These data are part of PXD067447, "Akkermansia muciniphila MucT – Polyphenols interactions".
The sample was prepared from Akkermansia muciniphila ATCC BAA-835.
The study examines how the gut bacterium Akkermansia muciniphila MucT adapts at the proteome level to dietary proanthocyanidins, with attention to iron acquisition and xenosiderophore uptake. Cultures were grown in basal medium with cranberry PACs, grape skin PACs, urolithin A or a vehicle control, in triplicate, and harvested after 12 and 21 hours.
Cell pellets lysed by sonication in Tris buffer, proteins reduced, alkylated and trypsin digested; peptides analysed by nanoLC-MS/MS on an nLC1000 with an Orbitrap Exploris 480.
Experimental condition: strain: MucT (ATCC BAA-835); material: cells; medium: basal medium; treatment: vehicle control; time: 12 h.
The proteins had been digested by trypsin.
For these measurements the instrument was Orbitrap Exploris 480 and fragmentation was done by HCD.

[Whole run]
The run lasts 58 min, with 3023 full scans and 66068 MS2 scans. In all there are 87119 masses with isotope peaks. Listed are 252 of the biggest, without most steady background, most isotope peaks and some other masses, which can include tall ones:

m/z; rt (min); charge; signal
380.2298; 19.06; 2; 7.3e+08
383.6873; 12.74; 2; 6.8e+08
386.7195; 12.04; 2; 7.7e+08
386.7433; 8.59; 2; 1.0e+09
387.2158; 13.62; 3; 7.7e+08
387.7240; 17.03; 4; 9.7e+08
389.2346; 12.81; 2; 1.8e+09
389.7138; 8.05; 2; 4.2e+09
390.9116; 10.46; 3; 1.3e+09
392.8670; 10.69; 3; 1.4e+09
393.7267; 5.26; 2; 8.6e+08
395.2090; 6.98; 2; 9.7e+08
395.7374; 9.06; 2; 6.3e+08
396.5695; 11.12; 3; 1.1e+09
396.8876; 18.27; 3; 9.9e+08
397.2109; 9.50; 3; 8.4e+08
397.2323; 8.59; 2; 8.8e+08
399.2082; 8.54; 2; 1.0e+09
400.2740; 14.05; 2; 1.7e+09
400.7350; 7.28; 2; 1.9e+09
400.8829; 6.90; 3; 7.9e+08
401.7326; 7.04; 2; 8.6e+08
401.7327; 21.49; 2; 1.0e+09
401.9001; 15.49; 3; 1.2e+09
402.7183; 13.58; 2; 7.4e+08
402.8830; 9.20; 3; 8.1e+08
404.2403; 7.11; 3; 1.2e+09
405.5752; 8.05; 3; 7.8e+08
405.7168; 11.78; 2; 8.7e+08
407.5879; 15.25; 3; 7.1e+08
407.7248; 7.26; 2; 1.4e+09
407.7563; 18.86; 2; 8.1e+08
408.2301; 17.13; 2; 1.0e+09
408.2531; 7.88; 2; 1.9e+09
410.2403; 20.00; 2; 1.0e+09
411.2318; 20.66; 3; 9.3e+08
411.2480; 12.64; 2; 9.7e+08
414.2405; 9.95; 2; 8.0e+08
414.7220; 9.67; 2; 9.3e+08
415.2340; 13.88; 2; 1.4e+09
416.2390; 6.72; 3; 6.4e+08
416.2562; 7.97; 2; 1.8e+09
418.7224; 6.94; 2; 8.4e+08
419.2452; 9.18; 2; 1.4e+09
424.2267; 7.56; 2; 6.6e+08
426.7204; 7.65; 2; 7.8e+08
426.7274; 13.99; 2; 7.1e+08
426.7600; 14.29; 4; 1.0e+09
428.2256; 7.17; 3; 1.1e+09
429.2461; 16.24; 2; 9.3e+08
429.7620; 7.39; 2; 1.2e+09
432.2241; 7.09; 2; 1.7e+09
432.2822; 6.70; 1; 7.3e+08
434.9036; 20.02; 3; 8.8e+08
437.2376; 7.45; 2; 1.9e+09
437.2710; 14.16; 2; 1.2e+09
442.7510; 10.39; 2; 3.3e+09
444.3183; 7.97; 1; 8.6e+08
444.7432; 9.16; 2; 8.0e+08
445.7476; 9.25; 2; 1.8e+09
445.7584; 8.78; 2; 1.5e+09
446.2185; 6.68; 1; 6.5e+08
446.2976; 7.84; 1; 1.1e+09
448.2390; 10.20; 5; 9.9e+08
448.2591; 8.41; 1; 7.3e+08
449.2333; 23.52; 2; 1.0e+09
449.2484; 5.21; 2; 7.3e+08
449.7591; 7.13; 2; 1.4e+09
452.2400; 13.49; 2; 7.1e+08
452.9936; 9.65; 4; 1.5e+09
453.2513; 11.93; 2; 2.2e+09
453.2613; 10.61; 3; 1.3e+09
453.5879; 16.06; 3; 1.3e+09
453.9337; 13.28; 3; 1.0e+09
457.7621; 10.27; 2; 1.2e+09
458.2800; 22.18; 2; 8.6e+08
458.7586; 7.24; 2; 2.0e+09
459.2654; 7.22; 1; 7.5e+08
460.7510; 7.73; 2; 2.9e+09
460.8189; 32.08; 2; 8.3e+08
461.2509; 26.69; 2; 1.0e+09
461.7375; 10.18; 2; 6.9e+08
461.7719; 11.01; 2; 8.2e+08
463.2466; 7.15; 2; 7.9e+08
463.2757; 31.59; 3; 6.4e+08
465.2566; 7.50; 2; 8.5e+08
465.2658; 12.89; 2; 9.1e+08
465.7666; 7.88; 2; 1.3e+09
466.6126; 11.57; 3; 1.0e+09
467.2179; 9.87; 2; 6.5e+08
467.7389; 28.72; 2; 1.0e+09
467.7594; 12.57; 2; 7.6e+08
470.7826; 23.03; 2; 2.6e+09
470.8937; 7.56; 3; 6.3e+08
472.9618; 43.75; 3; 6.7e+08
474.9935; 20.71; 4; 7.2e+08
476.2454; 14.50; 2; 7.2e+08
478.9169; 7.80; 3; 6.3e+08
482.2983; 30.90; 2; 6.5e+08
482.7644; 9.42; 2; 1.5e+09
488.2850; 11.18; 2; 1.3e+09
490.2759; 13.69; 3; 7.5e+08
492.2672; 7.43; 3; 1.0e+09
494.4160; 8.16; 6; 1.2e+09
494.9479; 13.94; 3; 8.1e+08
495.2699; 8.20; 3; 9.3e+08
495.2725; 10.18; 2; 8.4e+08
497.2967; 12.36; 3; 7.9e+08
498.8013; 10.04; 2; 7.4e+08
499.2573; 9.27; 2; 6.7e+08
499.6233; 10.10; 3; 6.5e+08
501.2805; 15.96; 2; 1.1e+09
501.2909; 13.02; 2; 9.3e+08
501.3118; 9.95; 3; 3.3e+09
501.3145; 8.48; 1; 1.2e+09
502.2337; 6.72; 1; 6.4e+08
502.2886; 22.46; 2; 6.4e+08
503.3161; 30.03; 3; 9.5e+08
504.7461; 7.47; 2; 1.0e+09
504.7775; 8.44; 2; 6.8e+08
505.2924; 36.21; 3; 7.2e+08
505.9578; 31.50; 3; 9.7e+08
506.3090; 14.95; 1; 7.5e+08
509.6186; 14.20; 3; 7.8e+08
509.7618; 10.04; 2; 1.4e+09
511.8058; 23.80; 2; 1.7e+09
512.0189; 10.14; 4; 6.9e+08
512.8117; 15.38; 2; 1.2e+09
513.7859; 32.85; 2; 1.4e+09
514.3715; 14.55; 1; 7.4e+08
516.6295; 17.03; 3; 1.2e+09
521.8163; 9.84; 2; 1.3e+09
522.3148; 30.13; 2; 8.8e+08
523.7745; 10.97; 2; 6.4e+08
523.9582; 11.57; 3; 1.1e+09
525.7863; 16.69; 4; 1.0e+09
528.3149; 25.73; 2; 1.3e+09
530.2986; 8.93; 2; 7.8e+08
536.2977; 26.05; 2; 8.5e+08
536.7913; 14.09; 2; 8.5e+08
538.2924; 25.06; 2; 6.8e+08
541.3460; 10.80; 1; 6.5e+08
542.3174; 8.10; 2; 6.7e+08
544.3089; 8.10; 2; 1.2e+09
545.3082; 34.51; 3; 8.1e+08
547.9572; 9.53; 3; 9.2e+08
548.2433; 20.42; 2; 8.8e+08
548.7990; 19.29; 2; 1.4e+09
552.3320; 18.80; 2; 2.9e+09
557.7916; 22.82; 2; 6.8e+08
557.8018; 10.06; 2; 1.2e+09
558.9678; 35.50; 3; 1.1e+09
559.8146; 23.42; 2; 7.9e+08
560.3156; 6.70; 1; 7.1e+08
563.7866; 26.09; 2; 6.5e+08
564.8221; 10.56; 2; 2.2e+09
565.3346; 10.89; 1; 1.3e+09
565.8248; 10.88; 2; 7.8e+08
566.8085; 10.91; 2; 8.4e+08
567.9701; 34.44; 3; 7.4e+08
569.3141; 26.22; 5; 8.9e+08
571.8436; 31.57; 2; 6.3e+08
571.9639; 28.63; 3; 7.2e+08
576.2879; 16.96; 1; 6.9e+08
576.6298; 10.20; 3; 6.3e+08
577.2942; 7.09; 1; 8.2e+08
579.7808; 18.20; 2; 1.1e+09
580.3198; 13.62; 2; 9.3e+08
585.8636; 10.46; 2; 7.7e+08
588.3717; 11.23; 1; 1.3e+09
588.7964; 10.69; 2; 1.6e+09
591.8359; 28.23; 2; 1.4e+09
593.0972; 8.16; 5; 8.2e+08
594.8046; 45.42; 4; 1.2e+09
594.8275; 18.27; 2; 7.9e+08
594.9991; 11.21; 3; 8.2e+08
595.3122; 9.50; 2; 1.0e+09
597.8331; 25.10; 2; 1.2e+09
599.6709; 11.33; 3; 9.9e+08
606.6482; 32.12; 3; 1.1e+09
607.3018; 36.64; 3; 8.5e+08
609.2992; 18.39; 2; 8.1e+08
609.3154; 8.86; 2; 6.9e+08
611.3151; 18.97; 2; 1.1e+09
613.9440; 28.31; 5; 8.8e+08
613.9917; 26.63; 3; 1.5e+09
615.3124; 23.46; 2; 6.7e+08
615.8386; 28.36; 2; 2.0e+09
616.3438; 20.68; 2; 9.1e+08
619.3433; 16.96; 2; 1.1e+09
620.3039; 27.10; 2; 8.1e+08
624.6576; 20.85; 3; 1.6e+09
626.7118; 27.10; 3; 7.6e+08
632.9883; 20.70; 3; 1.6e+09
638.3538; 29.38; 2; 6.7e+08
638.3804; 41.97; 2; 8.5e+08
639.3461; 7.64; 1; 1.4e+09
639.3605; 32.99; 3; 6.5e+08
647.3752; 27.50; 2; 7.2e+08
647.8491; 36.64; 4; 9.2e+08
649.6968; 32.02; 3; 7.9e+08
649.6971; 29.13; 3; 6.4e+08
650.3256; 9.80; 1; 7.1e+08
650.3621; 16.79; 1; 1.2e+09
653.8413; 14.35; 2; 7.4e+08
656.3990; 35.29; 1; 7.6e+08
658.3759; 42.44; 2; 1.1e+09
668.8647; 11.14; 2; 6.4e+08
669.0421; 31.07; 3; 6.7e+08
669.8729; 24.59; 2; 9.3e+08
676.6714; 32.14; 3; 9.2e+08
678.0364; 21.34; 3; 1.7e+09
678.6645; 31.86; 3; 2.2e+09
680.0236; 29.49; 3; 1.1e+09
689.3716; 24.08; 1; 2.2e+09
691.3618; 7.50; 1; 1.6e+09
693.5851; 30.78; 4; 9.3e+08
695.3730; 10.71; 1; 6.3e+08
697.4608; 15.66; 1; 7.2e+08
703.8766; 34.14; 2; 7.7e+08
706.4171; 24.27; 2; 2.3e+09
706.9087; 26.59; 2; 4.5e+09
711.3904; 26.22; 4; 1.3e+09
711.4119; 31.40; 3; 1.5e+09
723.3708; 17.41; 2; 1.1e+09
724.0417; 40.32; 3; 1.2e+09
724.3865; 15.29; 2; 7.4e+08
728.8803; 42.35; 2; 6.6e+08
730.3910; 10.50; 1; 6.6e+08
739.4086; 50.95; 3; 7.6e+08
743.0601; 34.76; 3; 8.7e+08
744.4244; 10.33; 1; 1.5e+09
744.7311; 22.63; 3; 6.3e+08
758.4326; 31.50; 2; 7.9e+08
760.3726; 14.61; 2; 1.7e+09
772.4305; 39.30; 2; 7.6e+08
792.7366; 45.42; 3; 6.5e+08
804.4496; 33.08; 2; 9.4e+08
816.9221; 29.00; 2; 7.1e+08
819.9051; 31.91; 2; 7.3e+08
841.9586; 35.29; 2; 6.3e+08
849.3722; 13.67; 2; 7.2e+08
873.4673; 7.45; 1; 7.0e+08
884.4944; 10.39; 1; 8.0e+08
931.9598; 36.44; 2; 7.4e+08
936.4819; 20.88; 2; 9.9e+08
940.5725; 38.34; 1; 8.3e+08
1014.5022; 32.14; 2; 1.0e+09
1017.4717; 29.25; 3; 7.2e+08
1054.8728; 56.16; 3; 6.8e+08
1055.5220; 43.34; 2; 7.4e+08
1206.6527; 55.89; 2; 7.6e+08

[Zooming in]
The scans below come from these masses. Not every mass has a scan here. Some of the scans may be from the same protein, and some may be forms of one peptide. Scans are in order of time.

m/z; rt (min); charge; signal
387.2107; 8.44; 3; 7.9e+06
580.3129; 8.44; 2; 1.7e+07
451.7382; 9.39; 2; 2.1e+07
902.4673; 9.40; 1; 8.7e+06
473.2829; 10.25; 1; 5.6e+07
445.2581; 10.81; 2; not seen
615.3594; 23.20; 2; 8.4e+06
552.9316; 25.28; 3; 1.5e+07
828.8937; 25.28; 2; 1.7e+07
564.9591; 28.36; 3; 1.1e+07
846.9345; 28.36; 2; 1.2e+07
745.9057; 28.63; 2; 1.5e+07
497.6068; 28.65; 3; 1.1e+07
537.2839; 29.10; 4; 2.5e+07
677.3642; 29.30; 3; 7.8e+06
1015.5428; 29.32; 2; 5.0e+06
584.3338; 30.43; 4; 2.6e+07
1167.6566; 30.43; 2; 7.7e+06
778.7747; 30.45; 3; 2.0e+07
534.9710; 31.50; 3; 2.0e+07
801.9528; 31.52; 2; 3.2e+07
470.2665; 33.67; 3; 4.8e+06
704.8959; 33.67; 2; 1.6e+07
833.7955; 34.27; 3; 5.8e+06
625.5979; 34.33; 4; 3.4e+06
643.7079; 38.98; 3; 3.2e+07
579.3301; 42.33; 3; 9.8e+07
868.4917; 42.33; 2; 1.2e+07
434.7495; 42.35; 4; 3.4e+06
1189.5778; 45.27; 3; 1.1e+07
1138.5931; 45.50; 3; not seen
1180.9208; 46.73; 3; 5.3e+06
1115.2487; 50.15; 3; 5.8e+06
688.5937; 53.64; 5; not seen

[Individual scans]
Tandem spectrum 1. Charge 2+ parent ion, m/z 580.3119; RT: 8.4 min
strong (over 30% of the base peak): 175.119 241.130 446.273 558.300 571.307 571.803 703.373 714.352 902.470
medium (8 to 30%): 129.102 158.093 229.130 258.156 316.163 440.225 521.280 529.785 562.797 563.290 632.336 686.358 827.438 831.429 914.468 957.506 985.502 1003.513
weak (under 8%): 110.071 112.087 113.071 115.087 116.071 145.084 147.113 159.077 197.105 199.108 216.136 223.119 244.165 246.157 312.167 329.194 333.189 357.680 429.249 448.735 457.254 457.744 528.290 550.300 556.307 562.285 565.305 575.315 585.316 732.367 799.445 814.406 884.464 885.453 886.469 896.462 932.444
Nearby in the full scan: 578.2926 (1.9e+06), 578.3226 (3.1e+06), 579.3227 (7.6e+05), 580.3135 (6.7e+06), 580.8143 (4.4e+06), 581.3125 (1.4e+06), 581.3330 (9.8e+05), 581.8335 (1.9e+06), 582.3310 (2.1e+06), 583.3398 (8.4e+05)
Potential peptides:
1. TRAQAGELSAR (near certain)
Protein: uroporphyrinogen-III C-methyltransferase (Amuc_0896, B2UQJ4)
Peak annotations:
112.087: Imm-R-NH3
158.093: y1-NH3
159.077: int. SA
175.119: y1
229.130: y2-NH3
241.130: b2-NH3
246.157: y2
258.156: b2
312.167: b3-NH3
316.163: y3-NH3
329.194: b3
333.189: y3
357.680: b7(2+)
429.249: y4-NH3
440.225: b4-NH3
446.273: y4
448.735: b9-H2O(2+)
457.254: b4
457.744: b9(2+)
521.280: y10-NH3(2+)
528.290: b5
529.785: y10(2+)
571.307: precursor-H2O(2+)
571.803: precursor-NH3(2+)
575.315: y5
585.316: b6
632.336: y6
686.358: a7
703.373: y7
714.352: b7
799.445: a8
814.406: y8-NH3
827.438: b8
831.429: y8
884.464: y9-H2O
886.469: a9
896.462: b9-H2O
902.470: y9
914.468: b9
957.506: a10
985.502: b10

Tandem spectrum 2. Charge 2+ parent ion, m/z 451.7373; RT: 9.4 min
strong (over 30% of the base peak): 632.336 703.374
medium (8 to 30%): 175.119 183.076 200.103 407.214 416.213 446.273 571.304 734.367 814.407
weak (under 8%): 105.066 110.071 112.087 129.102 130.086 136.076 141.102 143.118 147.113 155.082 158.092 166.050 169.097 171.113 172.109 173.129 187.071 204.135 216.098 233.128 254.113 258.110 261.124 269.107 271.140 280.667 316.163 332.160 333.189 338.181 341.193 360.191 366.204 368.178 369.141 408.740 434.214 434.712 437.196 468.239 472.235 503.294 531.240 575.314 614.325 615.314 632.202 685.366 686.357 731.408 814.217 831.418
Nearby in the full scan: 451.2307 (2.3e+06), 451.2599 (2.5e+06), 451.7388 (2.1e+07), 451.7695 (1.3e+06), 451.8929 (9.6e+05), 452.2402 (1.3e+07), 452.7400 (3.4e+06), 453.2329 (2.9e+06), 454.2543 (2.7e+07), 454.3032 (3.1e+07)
Relative to scan 1, this peptide measures about 257.15 Da lighter. The peaks in common include scan 1's y1, y3, y4, y5, y6 and y7. Moved by the same mass: that scan's b4 to 200.103 (b2 here), b5 to 271.140 (b3 here).
Potential peptides:
1. AQAGELSAR (near certain)
Protein: uroporphyrinogen-III C-methyltransferase (Amuc_0896, B2UQJ4)
Peak annotations:
112.087: Imm-R-NH3
158.092: y1-NH3
172.109: a2
175.119: y1
183.076: b2-NH3
187.071: int. GE
200.103: b2
254.113: b3-NH3
258.110: int. AGE
271.140: b3
316.163: y3-NH3
333.189: y3
407.214: y8-H2O(2+)
446.273: y4
575.314: y5
614.325: y6-H2O
615.314: y6-NH3
632.336: y6
685.366: y7-H2O
703.374: y7
814.407: y8-NH3
Likely co-fragmented peptide: APYVMHGK, charge 2, m/z 451.73; its peaks: y1 147.113, b2 169.097, y2 204.135, b3 332.160, y3 341.193, y4 472.235, y5 571.304, y6 734.367, y7 831.418

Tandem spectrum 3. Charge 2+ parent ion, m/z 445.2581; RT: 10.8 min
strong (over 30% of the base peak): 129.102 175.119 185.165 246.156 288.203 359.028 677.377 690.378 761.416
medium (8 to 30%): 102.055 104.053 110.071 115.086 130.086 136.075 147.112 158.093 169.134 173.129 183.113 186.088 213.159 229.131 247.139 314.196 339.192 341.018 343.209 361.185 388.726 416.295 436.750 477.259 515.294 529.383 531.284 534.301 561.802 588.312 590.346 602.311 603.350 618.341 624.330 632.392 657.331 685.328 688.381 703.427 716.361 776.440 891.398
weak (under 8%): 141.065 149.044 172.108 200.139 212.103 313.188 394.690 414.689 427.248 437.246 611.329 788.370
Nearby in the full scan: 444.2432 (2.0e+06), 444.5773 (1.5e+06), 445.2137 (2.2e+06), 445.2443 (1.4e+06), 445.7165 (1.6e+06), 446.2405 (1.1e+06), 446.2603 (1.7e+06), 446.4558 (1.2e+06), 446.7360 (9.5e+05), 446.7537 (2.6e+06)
Potential peptides:
1. KASSLDLR (very likely)
Protein: uroporphyrinogen-III C-methyltransferase (Amuc_0896, B2UQJ4)
Peak annotations:
158.093: y1-NH3
175.119: y1
183.113: b2-NH3
200.139: b2
288.203: y2
436.750: precursor-NH3(2+)
602.311: b6
603.350: y5
690.378: y6
761.416: y7

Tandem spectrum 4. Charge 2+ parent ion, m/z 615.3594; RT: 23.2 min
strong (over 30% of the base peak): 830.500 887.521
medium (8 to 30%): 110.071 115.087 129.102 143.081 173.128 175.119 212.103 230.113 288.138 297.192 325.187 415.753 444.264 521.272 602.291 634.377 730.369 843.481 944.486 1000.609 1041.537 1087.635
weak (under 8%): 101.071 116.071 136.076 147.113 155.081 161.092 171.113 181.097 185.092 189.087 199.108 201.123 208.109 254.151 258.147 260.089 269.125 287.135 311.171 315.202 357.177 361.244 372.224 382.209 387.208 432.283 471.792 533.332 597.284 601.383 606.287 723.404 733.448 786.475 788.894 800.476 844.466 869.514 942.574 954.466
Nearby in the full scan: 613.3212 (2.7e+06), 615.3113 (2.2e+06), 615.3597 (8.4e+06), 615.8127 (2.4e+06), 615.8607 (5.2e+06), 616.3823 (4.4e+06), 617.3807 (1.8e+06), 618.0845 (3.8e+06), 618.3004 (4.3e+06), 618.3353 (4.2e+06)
Potential peptides:
1. AASIGPVTTATLK (near certain)
Protein: uroporphyrinogen-III C-methyltransferase (Amuc_0896, B2UQJ4)
Peak annotations:
115.087: a2
129.102: y1-H2O
143.081: b2
147.113: y1
155.081: int. GP
171.113: int. IG
173.128: int. SI-CO
201.123: int. SI
212.103: b3-H2O
230.113: b3
254.151: int. GPV
258.147: int. SIG
325.187: b4-H2O
361.244: y3
382.209: b5-H2O
415.753: y8(2+)
432.283: y4
444.264: y9(2+)
533.332: y5
634.377: y6
733.448: y7
830.500: y8
869.514: y9-H2O
887.521: y9
1000.609: y10
1087.635: y11
Likely co-fragmented peptide: ACIVLEQGLKR, charge 2, m/z 615.36; its peaks: y1 175.119, b3 288.138, b4 387.208, y5 601.383, y8 942.574

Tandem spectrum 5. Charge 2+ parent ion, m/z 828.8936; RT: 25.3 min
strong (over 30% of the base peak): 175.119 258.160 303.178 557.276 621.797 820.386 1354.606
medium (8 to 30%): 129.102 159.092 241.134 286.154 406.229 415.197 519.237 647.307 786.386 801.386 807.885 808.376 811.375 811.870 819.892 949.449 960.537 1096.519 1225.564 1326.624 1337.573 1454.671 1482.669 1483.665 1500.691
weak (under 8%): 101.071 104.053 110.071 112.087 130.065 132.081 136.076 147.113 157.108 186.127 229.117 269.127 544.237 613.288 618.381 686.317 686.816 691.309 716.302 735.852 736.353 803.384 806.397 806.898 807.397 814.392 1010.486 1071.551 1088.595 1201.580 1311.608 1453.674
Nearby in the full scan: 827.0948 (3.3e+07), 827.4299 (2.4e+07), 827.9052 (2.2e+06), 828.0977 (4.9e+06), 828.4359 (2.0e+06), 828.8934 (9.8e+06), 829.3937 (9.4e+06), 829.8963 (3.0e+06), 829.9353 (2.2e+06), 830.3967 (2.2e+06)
Potential peptides:
1. WVEEFYRQSEQR (near certain)
Protein: Disulfide bond chaperones of the HSP33 family-like protein (Amuc_1025, B2UQW6)
Peak annotations:
101.071: Imm-Q
112.087: Imm-R-NH3
136.076: Imm-Y
157.108: y1-H2O
159.092: Imm-W
175.119: y1
229.117: int. VE
258.160: a2
286.154: b2
303.178: y2
415.197: b3
544.237: b4
557.276: y8(2+)
613.288: b9(2+)
621.797: y9(2+)
647.307: y5
686.317: y10(2+)
686.816: y10(2+) iso1
691.309: b5
735.852: y11(2+)
736.353: y11(2+) iso1
786.386: y6-NH3
819.892: precursor-H2O(2+)
820.386: precursor-NH3(2+)
949.449: y7-NH3
1096.519: y8-NH3
1225.564: b9
1337.573: b10-NH3
1354.606: b10
1453.674: y11-NH3
1454.671: a11
1482.669: b11
1483.665: b11 iso1

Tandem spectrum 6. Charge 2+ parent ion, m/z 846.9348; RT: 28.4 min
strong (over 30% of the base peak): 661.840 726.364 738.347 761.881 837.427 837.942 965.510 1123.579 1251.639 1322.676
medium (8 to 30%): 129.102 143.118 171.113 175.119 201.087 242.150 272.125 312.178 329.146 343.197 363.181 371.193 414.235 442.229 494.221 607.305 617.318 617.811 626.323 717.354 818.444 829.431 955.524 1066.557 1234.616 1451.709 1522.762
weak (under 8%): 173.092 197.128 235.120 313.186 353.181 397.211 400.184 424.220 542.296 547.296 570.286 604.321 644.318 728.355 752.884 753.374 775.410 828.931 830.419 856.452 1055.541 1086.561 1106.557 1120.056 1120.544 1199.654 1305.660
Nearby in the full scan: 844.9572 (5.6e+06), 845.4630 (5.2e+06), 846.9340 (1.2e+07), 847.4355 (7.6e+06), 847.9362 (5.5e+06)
Potential peptides:
1. GIAEAQGTKVMLMGMR (near certain)
Protein: uroporphyrinogen-III C-methyltransferase (Amuc_0896, B2UQJ4)
Peak annotations:
143.118: a2
171.113: b2
173.092: int. AE-CO
175.119: y1
201.087: int. AE
242.150: b3
272.125: int. AEA
329.146: int. EAQ
343.197: a4
353.181: b4-H2O
363.181: y3
371.193: b4
400.184: int. AEAQ
414.235: a5
424.220: b5-H2O
442.229: b5
494.221: y4
542.296: a6
570.286: b6
607.305: y5
617.318: y11-H2O(2+)
617.811: y11-NH3(2+)
626.323: y11(2+)
661.840: y12(2+)
717.354: y13-H2O(2+)
726.364: y13(2+)
728.355: b8
738.347: y6
753.374: y14-NH3(2+)
761.881: y14(2+)
856.452: b9
955.524: b10
965.510: y8
1066.557: y9
1086.561: b11
1106.557: y10-NH3
1123.579: y10
1199.654: b12
1234.616: y11-NH3
1251.639: y11
1322.676: y12
1451.709: y13
1522.762: y14

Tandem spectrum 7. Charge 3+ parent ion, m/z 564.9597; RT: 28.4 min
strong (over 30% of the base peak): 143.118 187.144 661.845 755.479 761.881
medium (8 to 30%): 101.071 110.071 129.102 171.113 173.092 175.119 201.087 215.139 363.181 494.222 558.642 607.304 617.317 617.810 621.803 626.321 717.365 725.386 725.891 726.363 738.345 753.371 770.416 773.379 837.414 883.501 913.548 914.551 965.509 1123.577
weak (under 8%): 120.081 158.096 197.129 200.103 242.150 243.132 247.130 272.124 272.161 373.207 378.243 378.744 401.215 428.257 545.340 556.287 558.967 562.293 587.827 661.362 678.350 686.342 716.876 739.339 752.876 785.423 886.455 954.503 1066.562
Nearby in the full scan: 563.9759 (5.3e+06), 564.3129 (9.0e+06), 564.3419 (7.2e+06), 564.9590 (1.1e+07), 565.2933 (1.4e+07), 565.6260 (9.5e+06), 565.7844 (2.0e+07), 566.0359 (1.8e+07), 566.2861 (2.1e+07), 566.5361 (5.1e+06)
The same neutral mass as scan 6, at another charge and at about the same time. The peaks in common include scan 6's y6, y8, y9, y10, y11(2+), y12(2+), y13(2+) and y14(2+).
Potential peptides:
1. GIAEAQGTKVMLMGMR (near certain)
Protein: uroporphyrinogen-III C-methyltransferase (Amuc_0896, B2UQJ4)
Peak annotations:
101.071: Imm-Q
143.118: a2
171.113: b2
173.092: int. AE-CO
175.119: y1
200.103: int. AQ
201.087: int. AE
242.150: b3
272.124: int. AEA
363.181: y3
494.222: y4
562.293: y10(2+)
607.304: y5
617.317: y11-H2O(2+)
617.810: y11-NH3(2+)
626.321: y11(2+)
661.845: y12(2+)
726.363: y13(2+)
738.345: y6
752.876: y14-H2O(2+)
753.371: y14-NH3(2+)
761.881: y14(2+)
837.414: y7
965.509: y8
1066.562: y9
1123.577: y10

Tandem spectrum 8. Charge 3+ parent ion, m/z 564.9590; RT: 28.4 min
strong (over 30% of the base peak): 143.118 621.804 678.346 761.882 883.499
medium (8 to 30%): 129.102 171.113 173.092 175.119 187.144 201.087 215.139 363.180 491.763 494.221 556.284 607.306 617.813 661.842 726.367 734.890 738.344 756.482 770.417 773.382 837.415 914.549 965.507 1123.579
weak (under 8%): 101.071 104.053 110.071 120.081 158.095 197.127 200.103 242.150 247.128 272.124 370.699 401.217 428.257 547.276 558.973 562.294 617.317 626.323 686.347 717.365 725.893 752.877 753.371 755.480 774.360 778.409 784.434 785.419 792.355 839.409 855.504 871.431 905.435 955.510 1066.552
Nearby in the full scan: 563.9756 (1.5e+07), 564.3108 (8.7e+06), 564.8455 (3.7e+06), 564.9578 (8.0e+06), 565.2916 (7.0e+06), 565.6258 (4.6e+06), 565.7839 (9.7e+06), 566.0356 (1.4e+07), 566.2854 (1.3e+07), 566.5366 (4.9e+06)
The same neutral mass as scan 6, at another charge and at about the same time. Shared peaks include that scan's y6, y8, y9, y10, y11(2+), y12(2+), y13(2+) and y14(2+).
Potential peptides:
1. GIAEAQGTKVMLMGMR (near certain)
Protein: uroporphyrinogen-III C-methyltransferase (Amuc_0896, B2UQJ4)
Peak annotations:
101.071: Imm-Q
104.053: Imm-M
143.118: a2
158.095: y1-NH3
171.113: b2
173.092: int. AE-CO
175.119: y1
200.103: int. AQ
201.087: int. AE
242.150: b3
272.124: int. AEA
363.180: y3
494.221: y4
562.294: y10(2+)
607.306: y5
617.317: y11-H2O(2+)
617.813: y11-NH3(2+)
626.323: y11(2+)
661.842: y12(2+)
726.367: y13(2+)
738.344: y6
752.877: y14-H2O(2+)
753.371: y14-NH3(2+)
761.882: y14(2+)
837.415: y7
965.507: y8
1066.552: y9
1123.579: y10

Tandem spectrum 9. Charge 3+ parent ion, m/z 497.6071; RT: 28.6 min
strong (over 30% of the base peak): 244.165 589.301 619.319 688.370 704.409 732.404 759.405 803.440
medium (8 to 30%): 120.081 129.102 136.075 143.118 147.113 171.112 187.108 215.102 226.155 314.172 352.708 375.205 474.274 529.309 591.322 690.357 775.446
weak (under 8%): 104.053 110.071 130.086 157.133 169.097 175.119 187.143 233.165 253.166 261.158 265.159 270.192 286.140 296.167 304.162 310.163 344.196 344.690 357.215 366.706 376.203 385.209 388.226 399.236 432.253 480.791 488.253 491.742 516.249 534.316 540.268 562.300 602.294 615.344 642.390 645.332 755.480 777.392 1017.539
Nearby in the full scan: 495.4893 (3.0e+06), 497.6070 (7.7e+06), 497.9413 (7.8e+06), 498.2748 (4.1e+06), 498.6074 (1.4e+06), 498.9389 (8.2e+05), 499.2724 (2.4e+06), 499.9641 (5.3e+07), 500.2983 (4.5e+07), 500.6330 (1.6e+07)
Potential peptides:
1. LREYGLAVDVMPK (near certain)
Protein: uroporphyrinogen-III C-methyltransferase (Amuc_0896, B2UQJ4)
Peak annotations:
104.053: Imm-M
129.102: y1-H2O
130.086: y1-NH3
136.075: Imm-Y
143.118: int. GL-CO
147.113: y1
171.112: int. GL
187.108: int. VD-CO
215.102: int. VD
226.155: y2-H2O
244.165: y2
253.166: b2-NH3
270.192: b2
286.140: int. AVD
310.163: b5(2+)
314.172: int. VDV
344.690: y6(2+)
366.706: b6(2+)
375.205: y3
385.209: int. AVDV
399.236: b3
474.274: y4
562.300: b4
589.301: y5
591.322: a5
602.294: b5-NH3
619.319: b5
688.370: y6
704.409: a6
732.404: b6
759.405: y7
775.446: a7
803.440: b7
1017.539: b9
Likely co-fragmented peptide: FLDSSGKLLPGISR, charge 3, m/z 497.29; its peaks: y1 175.119, b2 261.158, y4 432.253, y5 529.309, y6 642.390, y7 755.480

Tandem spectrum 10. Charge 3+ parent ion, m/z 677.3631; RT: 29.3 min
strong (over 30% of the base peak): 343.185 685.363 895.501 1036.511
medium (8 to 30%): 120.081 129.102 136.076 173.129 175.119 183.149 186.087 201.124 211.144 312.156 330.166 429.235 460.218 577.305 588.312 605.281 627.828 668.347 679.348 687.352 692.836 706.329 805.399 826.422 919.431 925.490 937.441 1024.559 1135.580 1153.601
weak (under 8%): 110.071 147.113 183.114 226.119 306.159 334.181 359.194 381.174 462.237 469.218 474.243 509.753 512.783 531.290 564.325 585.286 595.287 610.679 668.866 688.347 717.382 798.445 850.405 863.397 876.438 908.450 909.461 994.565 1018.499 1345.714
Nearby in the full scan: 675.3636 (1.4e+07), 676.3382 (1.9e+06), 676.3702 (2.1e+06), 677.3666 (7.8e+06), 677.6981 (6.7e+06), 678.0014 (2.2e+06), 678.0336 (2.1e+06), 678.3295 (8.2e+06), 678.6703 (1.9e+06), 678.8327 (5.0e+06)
Potential peptides:
1. KGFEPQYSVVPIPGTSPAR (near certain)
Protein: Disulfide bond chaperones of the HSP33 family-like protein (Amuc_1025, B2UQW6)
Peak annotations:
120.081: Imm-F
136.076: Imm-Y
175.119: y1
183.149: int. PI-CO
211.144: int. PI
226.119: int. PQ
334.181: y7-H2O(2+)
343.185: y7(2+)
460.218: b8-H2O(2+)
462.237: b4
509.753: b9-H2O(2+)
531.290: y5
588.312: y6
685.363: y7
687.352: b6
798.445: y8
850.405: b7
895.501: y9
919.431: b8-H2O
937.441: b8
994.565: y10
1018.499: b9-H2O
1036.511: b9
1135.580: b10
1345.714: b12
Likely co-fragmented peptide: ANLTFTPPADGAAVTMQNGR, charge 3, m/z 678.00; its peaks: b2 186.087, y4 474.243, y5 605.281, y6 706.329, y7 805.399, y8 876.438

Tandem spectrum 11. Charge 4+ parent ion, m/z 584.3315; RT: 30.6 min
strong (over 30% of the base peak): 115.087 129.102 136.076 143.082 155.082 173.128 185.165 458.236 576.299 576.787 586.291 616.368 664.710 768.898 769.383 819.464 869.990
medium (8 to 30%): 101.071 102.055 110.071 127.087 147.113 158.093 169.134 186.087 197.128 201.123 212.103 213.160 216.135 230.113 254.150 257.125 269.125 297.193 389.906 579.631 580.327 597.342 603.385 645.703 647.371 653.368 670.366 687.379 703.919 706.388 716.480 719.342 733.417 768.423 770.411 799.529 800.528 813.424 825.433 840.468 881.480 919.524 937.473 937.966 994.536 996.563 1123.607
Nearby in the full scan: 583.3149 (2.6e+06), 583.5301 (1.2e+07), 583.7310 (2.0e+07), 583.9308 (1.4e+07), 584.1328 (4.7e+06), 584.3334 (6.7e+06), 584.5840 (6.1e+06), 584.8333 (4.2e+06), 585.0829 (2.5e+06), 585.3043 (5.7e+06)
Against scan 4, the neutral mass is about 1104.59 Da heavier. Shared peaks include scan 4's b2, b3 and y1. Shifted by that mass, divided by the ion's charge: scan 4's y9(2+) to 996.563 (y20(2+) here).
Potential peptides:
1. AASIGPVTTATLKELGHAPSITAK (near certain)
Protein: uroporphyrinogen-III C-methyltransferase (Amuc_0896, B2UQJ4)
Peak annotations:
102.055: Imm-E
110.071: Imm-H
115.087: a2
129.102: y1-H2O
143.082: b2
147.113: y1
201.123: y2-NH3
212.103: b3-H2O
230.113: b3
254.150: int. GPV
580.327: y17(3+)
597.342: b13-H2O(2+)
616.368: y6
645.703: y19(3+)
664.710: y20(3+)
706.388: b22(3+)
733.417: y14(2+)
819.464: y16(2+)
869.990: y17(2+)
881.480: y9
919.524: y18(2+)
996.563: y20(2+)
1123.607: y11

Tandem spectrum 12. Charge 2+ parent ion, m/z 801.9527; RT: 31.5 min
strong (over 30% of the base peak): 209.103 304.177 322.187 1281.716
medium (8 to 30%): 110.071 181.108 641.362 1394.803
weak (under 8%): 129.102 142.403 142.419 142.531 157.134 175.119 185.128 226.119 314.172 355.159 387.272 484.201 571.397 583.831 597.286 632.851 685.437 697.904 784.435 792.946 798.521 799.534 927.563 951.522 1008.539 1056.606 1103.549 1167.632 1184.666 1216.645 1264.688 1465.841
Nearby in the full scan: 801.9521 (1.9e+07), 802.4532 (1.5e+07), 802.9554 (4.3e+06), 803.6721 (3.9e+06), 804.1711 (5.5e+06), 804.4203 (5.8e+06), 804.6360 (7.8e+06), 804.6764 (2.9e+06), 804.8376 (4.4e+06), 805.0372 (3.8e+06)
Potential peptides:
1. HALPQEEINALLVR (near certain)
Protein: uroporphyrinogen-III C-methyltransferase (Amuc_0896, B2UQJ4)
Peak annotations:
110.071: Imm-H
157.134: int. AL-CO
175.119: y1
181.108: a2
185.128: int. AL
209.103: b2
226.119: int. PQ
304.177: b3-H2O
322.187: b3
355.159: int. PQE
387.272: y3
484.201: int. PQEE
571.397: y5
583.831: y10-H2O(2+)
597.286: int. PQEEI
632.851: y11-NH3(2+)
641.362: y11(2+)
685.437: y6
697.904: y12(2+)
792.946: precursor-H2O(2+)
798.521: y7
927.563: y8
1056.606: y9
1103.549: b10
1167.632: y10-NH3
1184.666: y10
1264.688: y11-NH3
1281.716: y11
1394.803: y12
1465.841: y13

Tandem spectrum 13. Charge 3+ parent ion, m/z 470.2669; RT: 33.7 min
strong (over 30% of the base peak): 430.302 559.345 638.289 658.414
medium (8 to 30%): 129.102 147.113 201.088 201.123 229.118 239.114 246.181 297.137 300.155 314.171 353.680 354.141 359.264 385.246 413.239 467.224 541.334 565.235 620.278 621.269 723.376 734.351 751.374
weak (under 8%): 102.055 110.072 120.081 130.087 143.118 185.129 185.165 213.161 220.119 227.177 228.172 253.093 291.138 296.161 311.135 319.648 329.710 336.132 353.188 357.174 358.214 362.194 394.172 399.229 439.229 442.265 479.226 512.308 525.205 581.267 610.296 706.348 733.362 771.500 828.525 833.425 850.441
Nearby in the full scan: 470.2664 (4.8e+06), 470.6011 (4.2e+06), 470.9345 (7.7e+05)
Potential peptides:
1. THDINGLVEAIVK (near certain)
Protein: uroporphyrinogen-III C-methyltransferase (Amuc_0896, B2UQJ4)
Peak annotations:
102.055: Imm-E
110.072: Imm-H
129.102: y1-H2O
130.087: y1-NH3
147.113: y1
185.129: int. AI
185.165: int. LV-CO
201.088: int. EA
201.123: int. DI-CO
213.161: int. LV
228.172: y2-H2O
229.118: int. DI
239.114: b2
246.181: y2
253.093: int. HD
291.138: b5(2+)
296.161: int. EAI-H2O
300.155: int. VEA
311.135: b6-NH3(2+)
314.171: int. EAI
319.648: b6(2+)
329.710: y6(2+)
336.132: b3-H2O
354.141: b3
359.264: y3
413.239: int. LVEA
430.302: y4
439.229: a4
467.224: b4
541.334: y5-H2O
559.345: y5
581.267: b5
610.296: a6
620.278: b6-H2O
621.269: b6-NH3
638.289: b6
658.414: y6
723.376: a7
733.362: b7-H2O
734.351: b7-NH3
751.374: b7
771.500: y7
828.525: y8
850.441: b8

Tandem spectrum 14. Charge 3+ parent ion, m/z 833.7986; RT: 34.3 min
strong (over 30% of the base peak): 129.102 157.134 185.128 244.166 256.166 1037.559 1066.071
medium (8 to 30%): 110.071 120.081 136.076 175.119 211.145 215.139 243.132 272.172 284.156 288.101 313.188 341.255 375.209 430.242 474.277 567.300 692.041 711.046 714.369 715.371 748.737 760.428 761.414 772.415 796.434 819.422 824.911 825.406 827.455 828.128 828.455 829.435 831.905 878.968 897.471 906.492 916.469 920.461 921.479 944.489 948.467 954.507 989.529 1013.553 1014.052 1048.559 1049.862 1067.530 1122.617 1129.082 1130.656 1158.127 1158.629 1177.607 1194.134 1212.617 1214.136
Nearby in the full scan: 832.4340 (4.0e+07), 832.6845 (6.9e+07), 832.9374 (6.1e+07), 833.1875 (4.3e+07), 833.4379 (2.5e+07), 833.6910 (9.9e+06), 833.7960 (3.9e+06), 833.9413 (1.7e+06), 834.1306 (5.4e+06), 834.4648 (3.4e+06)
Compared with scan 9, the neutral mass is about 1008.57 Da heavier. The peaks in common include that scan's y2, y3 and y4.
Potential peptides:
1. IAAIGPGTEAKLREYGLAVDVMPK (very likely)
Protein: uroporphyrinogen-III C-methyltransferase (Amuc_0896, B2UQJ4)
Peak annotations:
129.102: y1-H2O
136.076: Imm-Y
157.134: a2
185.128: b2
244.166: y2
256.166: b3
313.188: int. AAIG
375.209: y3
474.277: y4
748.737: y21(3+)
772.415: y22(3+)
828.128: precursor-NH3(3+)
906.492: b18(2+)
1013.553: b20(2+)
1014.052: b20(2+) iso1
1037.559: y19(2+)
1066.071: y20(2+)
1122.617: y21(2+)
1158.127: y22(2+)
1158.629: y22(2+) iso1
Likely co-fragmented peptide: ALASMGVKFPEGSFIKYNSGNSTLLFHGTPR, charge 4, m/z 832.43; its peaks: y1 175.119, y2 272.172, y4 430.242, y5 567.300, y6 714.369, y7 827.455

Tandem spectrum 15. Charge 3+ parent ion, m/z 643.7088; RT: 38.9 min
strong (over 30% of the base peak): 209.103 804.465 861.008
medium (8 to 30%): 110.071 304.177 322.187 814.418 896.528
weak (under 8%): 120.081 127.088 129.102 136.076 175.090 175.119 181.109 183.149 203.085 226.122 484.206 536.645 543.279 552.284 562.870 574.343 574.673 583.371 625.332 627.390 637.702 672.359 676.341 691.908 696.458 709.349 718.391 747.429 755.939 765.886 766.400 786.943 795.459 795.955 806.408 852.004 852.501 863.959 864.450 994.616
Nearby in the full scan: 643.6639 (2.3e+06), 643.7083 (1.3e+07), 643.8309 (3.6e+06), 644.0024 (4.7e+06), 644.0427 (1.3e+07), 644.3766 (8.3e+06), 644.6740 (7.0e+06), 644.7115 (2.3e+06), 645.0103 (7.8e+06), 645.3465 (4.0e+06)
Relative to scan 12, this peptide measures about 326.21 Da heavier. Recurring here: scan 12's b2, b3 and y1. Moved by the same mass, divided by the ion's charge: scan 12's y11(2+) to 804.465 (y14(2+) here), y12(2+) to 861.008 (y15(2+) here).
Potential peptides:
1. HALPQEEINALLVRLGR (near certain)
Protein: uroporphyrinogen-III C-methyltransferase (Amuc_0896, B2UQJ4)
Peak annotations:
110.071: Imm-H
175.119: y1
181.109: a2
209.103: b2
304.177: b3-H2O
322.187: b3
484.206: int. PQEE
536.645: y14(3+)
552.284: b10(2+)
562.870: y10(2+)
574.343: y15(3+)
574.673: y15(3+) iso1
583.371: y5-NH3
627.390: y11(2+)
637.702: precursor-H2O(3+)
676.341: b6
691.908: y12(2+)
696.458: y6-NH3
747.429: y13-NH3(2+)
755.939: y13(2+)
795.459: y14-H2O(2+)
795.955: y14-NH3(2+)
804.465: y14(2+)
852.004: y15-H2O(2+)
852.501: y15-NH3(2+)
861.008: y15(2+)
896.528: y16(2+)
994.616: y9-NH3

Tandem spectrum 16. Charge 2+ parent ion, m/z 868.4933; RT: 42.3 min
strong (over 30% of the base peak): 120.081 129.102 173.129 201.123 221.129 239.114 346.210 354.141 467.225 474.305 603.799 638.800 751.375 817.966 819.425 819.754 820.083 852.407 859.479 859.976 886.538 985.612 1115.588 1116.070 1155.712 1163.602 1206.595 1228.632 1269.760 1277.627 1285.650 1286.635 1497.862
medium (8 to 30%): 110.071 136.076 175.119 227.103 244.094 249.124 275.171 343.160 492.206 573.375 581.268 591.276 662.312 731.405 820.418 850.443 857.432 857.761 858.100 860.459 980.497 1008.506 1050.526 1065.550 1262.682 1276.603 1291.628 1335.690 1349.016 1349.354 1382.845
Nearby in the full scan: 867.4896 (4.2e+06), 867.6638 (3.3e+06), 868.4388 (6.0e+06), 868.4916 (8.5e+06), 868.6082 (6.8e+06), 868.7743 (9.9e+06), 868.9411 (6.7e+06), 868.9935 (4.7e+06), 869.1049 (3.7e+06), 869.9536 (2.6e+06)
Relative to scan 13, the neutral mass is about 327.19 Da heavier. Shared peaks include that scan's b2, b3, b4, b5, b7 and b8. Moved by the same mass: that scan's y1 to 474.305 (y5 here), y2 to 573.375 (y6 here), y5 to 886.538 (y9 here), y6 to 985.612 (y10 here), y8 to 1155.712 (y12 here).
Potential peptides:
1. THDINGLVEAIVKAAGK (near certain)
Protein: uroporphyrinogen-III C-methyltransferase (Amuc_0896, B2UQJ4)
Peak annotations:
110.071: Imm-H
129.102: y1-H2O
239.114: b2
275.171: y3
343.160: int. DIN
346.210: y4
354.141: b3
467.225: b4
474.305: y5
573.375: y6
581.268: b5
731.405: b14(2+)
751.375: b7
817.966: y16(2+)
850.443: b8
859.479: precursor-H2O(2+)
859.976: precursor-NH3(2+)
886.538: y9
985.612: y10
1050.526: b10
1155.712: y12
1163.602: b11
1262.682: b12
1269.760: y13
1382.845: y14
1497.862: y15

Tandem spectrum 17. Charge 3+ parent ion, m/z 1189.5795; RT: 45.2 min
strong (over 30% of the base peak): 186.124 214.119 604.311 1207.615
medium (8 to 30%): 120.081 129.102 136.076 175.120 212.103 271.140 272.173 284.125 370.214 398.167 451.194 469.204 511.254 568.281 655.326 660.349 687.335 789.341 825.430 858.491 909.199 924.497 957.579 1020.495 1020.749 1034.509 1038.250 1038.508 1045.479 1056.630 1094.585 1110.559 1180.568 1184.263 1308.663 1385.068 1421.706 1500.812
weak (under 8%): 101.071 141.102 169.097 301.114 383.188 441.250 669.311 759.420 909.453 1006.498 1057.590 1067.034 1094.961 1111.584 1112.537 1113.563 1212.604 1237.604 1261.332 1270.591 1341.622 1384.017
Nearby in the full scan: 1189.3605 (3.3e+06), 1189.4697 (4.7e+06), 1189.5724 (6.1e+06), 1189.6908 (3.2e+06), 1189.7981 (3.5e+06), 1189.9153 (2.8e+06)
Potential peptides: not identified

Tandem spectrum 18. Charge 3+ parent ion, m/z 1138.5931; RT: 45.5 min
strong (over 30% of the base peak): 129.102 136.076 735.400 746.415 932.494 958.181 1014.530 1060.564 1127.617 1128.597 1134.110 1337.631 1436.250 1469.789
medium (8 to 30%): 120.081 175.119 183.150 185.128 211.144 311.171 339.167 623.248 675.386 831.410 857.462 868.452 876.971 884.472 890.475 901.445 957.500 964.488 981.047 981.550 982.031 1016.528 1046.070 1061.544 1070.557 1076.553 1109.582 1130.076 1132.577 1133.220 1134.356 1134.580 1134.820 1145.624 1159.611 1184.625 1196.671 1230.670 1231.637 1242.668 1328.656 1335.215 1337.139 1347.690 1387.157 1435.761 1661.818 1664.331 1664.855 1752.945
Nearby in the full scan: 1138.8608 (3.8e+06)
Potential peptides:
1. KLADVC(pam)EALIGYGQEPSVPAAAVQWATTGIQR (long shot)
Protein: uroporphyrinogen-III C-methyltransferase (Amuc_0896, B2UQJ4), if the peptide is right
Peak annotations:
136.076: Imm-Y
175.119: y1
185.128: int. LA
311.171: int. PAAA
675.386: y6
735.400: y14(2+)
746.415: y7
831.410: b15(2+)
868.452: y17-NH3(2+)
876.971: y17(2+)
901.445: b8
932.494: y8
964.488: b18-NH3(2+)
1014.530: b9
1060.564: y9
1109.582: b10-H2O
1127.617: b10
1132.577: precursor-H2O(3+)
1159.611: y10
1184.625: b11
1230.670: y11
1347.690: b12
1469.789: y14
1661.818: b15
1752.945: y17

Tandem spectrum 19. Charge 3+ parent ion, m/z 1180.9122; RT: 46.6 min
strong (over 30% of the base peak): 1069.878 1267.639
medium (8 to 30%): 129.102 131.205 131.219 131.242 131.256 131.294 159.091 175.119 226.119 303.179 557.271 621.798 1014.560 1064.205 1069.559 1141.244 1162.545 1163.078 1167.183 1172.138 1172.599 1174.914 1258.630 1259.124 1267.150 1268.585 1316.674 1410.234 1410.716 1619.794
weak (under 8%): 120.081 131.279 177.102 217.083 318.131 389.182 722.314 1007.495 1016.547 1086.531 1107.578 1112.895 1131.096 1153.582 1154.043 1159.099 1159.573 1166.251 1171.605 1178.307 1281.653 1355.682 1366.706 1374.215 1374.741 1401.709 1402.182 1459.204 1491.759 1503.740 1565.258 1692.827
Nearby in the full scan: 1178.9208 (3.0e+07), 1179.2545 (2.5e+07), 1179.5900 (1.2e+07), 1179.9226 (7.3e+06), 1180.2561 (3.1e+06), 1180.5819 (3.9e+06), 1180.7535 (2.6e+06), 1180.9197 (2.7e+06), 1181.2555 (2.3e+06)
Potential peptides:
1. GFEPQYSVVPIPGTSPAR(cit)WVEEFYRQSEQR (long shot)
2. GFEPQYSVVPIPGTSPARWVEEFYRQ(deam)SEQR (long shot)
Protein: Disulfide bond chaperones of the HSP33 family-like protein (Amuc_1025, B2UQW6), if the peptide is right
Peak annotations for the leading candidate:
120.081: Imm-F
159.091: Imm-W
175.119: y1
177.102: a2
303.179: y2
389.182: int. PQY
557.271: y8(2+)
621.798: y9(2+)
722.314: b6
1007.495: b9
1069.878: y27(3+)
1086.531: b10-H2O
1112.895: y28(3+)
1154.043: y19-NH3(2+)
1162.545: y19(2+)
1174.914: precursor-H2O(3+)
1258.630: y21-H2O(2+)
1259.124: y21-NH3(2+)
1267.639: y21(2+)
1366.706: y23(2+)
1401.709: y24-NH3(2+)
1410.234: y24(2+)
1491.759: y25(2+)
1619.794: b28(2+)

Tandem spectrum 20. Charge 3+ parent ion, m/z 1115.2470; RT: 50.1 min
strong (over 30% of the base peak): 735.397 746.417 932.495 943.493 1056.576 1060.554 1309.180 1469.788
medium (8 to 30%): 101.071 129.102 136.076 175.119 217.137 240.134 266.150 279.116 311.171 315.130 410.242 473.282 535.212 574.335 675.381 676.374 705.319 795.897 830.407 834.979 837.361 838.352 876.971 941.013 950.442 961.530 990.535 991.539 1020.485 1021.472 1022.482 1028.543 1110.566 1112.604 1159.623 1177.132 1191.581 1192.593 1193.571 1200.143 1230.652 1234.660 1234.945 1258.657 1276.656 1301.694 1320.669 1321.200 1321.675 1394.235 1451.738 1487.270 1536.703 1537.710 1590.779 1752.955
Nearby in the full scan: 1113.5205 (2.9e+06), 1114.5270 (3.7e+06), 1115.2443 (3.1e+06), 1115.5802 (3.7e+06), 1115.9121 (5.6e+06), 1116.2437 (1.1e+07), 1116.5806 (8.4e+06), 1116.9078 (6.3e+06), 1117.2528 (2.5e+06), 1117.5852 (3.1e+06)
Potential peptides:
1. KLADVCEALIGYGQEPSVPAAAVQWATTGIQR with an M+1 precursor (near certain)
Protein: uroporphyrinogen-III C-methyltransferase (Amuc_0896, B2UQJ4)
Peak annotations:
101.071: Imm-Q
136.076: Imm-Y
175.119: y1
240.134: int. PAA
311.171: int. PAAA
315.130: int. GQE
410.242: b4-H2O
473.282: y4
574.335: y5
675.381: y6
735.397: y14(2+)
746.417: y7
795.897: b15(2+)
830.407: b8
876.971: y17(2+)
932.495: y8
943.493: b9
1056.576: b10
1060.554: y9
1159.623: y10
1230.652: y11
1258.657: b12-H2O
1276.656: b12
1301.694: y12
1469.788: y14
1590.779: b15
1752.955: y17

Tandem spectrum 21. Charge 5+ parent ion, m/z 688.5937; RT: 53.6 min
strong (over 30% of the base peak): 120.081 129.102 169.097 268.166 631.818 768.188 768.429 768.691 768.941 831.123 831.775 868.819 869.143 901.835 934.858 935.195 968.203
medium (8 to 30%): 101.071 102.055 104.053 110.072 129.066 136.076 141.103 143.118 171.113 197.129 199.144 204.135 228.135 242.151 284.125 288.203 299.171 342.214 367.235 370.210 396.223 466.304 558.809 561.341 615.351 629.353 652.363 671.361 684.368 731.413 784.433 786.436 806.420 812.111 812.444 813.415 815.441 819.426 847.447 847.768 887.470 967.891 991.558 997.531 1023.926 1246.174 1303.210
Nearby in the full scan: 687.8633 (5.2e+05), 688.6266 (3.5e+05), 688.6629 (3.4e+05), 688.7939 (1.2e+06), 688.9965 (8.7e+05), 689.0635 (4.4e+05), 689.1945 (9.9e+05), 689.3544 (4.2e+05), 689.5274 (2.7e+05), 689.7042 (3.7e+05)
Potential peptides:
1. AGLGAPAVVVIGDVVKERESLNWFEKLPLFGK (very likely)
Protein: uroporphyrinogen-III C-methyltransferase (Amuc_0896, B2UQJ4)
Peak annotations:
101.071: a2
102.055: Imm-E
120.081: Imm-F
129.066: b2
129.102: y1-H2O
204.135: y2
228.135: int. GLG
242.151: b3
268.166: int. PAV
299.171: b4
342.214: a5
367.235: int. PAVV
370.210: b5
466.304: int. PAVVV
561.341: y5
812.111: y20(3+)
812.444: y20(3+) iso1
831.123: y21(3+)
868.819: y22(3+)
901.835: y23(3+)
934.858: y24(3+)
935.195: y24(3+) iso1
967.891: y25(3+)
991.558: y26(3+)
1023.926: y27(3+)
1246.174: y21(2+)

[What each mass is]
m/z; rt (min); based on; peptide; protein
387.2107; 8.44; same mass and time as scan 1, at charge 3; TRAQAGELSAR; uroporphyrinogen-III C-methyltransferase (B2UQJ4)
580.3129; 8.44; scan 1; TRAQAGELSAR; uroporphyrinogen-III C-methyltransferase (B2UQJ4)
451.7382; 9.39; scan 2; AQAGELSAR; uroporphyrinogen-III C-methyltransferase (B2UQJ4)
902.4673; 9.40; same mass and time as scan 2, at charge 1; AQAGELSAR; uroporphyrinogen-III C-methyltransferase (B2UQJ4)
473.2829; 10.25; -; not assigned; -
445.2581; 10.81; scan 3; KASSLDLR; uroporphyrinogen-III C-methyltransferase (B2UQJ4)
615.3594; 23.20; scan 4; AASIGPVTTATLK; uroporphyrinogen-III C-methyltransferase (B2UQJ4)
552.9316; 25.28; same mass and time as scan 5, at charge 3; WVEEFYRQSEQR; Disulfide bond chaperones of the HSP33 family-like protein (B2UQW6)
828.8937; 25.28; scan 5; WVEEFYRQSEQR; Disulfide bond chaperones of the HSP33 family-like protein (B2UQW6)
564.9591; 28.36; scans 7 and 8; GIAEAQGTKVMLMGMR; uroporphyrinogen-III C-methyltransferase (B2UQJ4)
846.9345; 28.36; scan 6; GIAEAQGTKVMLMGMR; uroporphyrinogen-III C-methyltransferase (B2UQJ4)
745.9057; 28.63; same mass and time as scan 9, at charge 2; LREYGLAVDVMPK; uroporphyrinogen-III C-methyltransferase (B2UQJ4)
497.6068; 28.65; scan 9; LREYGLAVDVMPK; uroporphyrinogen-III C-methyltransferase (B2UQJ4)
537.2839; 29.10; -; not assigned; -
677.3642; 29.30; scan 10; KGFEPQYSVVPIPGTSPAR; Disulfide bond chaperones of the HSP33 family-like protein (B2UQW6)
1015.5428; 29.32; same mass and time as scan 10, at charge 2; KGFEPQYSVVPIPGTSPAR; Disulfide bond chaperones of the HSP33 family-like protein (B2UQW6)
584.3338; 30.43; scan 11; AASIGPVTTATLKELGHAPSITAK; uroporphyrinogen-III C-methyltransferase (B2UQJ4)
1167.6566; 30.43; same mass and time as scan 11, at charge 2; AASIGPVTTATLKELGHAPSITAK; uroporphyrinogen-III C-methyltransferase (B2UQJ4)
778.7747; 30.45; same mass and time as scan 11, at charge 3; AASIGPVTTATLKELGHAPSITAK; uroporphyrinogen-III C-methyltransferase (B2UQJ4)
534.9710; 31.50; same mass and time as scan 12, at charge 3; HALPQEEINALLVR; uroporphyrinogen-III C-methyltransferase (B2UQJ4)
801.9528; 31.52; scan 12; HALPQEEINALLVR; uroporphyrinogen-III C-methyltransferase (B2UQJ4)
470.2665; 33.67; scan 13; THDINGLVEAIVK; uroporphyrinogen-III C-methyltransferase (B2UQJ4)
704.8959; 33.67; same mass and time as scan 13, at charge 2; THDINGLVEAIVK; uroporphyrinogen-III C-methyltransferase (B2UQJ4)
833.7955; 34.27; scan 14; IAAIGPGTEAKLREYGLAVDVMPK; uroporphyrinogen-III C-methyltransferase (B2UQJ4)
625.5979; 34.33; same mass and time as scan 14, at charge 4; IAAIGPGTEAKLREYGLAVDVMPK; uroporphyrinogen-III C-methyltransferase (B2UQJ4)
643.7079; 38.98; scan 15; HALPQEEINALLVRLGR; uroporphyrinogen-III C-methyltransferase (B2UQJ4)
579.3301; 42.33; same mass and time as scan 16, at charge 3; THDINGLVEAIVKAAGK; uroporphyrinogen-III C-methyltransferase (B2UQJ4)
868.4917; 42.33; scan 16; THDINGLVEAIVKAAGK; uroporphyrinogen-III C-methyltransferase (B2UQJ4)
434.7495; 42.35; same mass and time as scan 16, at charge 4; THDINGLVEAIVKAAGK; uroporphyrinogen-III C-methyltransferase (B2UQJ4)
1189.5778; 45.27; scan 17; not assigned; -
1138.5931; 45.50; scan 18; KLADVC(pam)EALIGYGQEPSVPAAAVQWATTGIQR (only a guess); uroporphyrinogen-III C-methyltransferase (B2UQJ4), if the peptide is right
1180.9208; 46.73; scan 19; GFEPQYSVVPIPGTSPAR(cit)WVEEFYRQSEQR (only a guess); Disulfide bond chaperones of the HSP33 family-like protein (B2UQW6), if the peptide is right
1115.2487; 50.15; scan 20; KLADVCEALIGYGQEPSVPAAAVQWATTGIQR with an M+1 precursor; uroporphyrinogen-III C-methyltransferase (B2UQJ4)
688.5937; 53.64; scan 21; AGLGAPAVVVIGDVVKERESLNWFEKLPLFGK; uroporphyrinogen-III C-methyltransferase (B2UQJ4)

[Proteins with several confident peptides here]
- Scans 1, 2, 3, 4, 6, 7, 8, 9, 11, 12, 13, 14, 15, 16, 20 and 21: 14 peptides of uroporphyrinogen-III C-methyltransferase (Amuc_0896, B2UQJ4). These scans cover residues 63-79, 153-208, 224-255, 262-272, 340-363 and 466-506 of its 506 residues. Scan 18 may belong here too.
- Scans 5 and 10: 2 peptides of Disulfide bond chaperones of the HSP33 family-like protein (Amuc_1025, B2UQW6). These scans cover residues 124-154 of its 257 residues. Scan 19 may belong here too.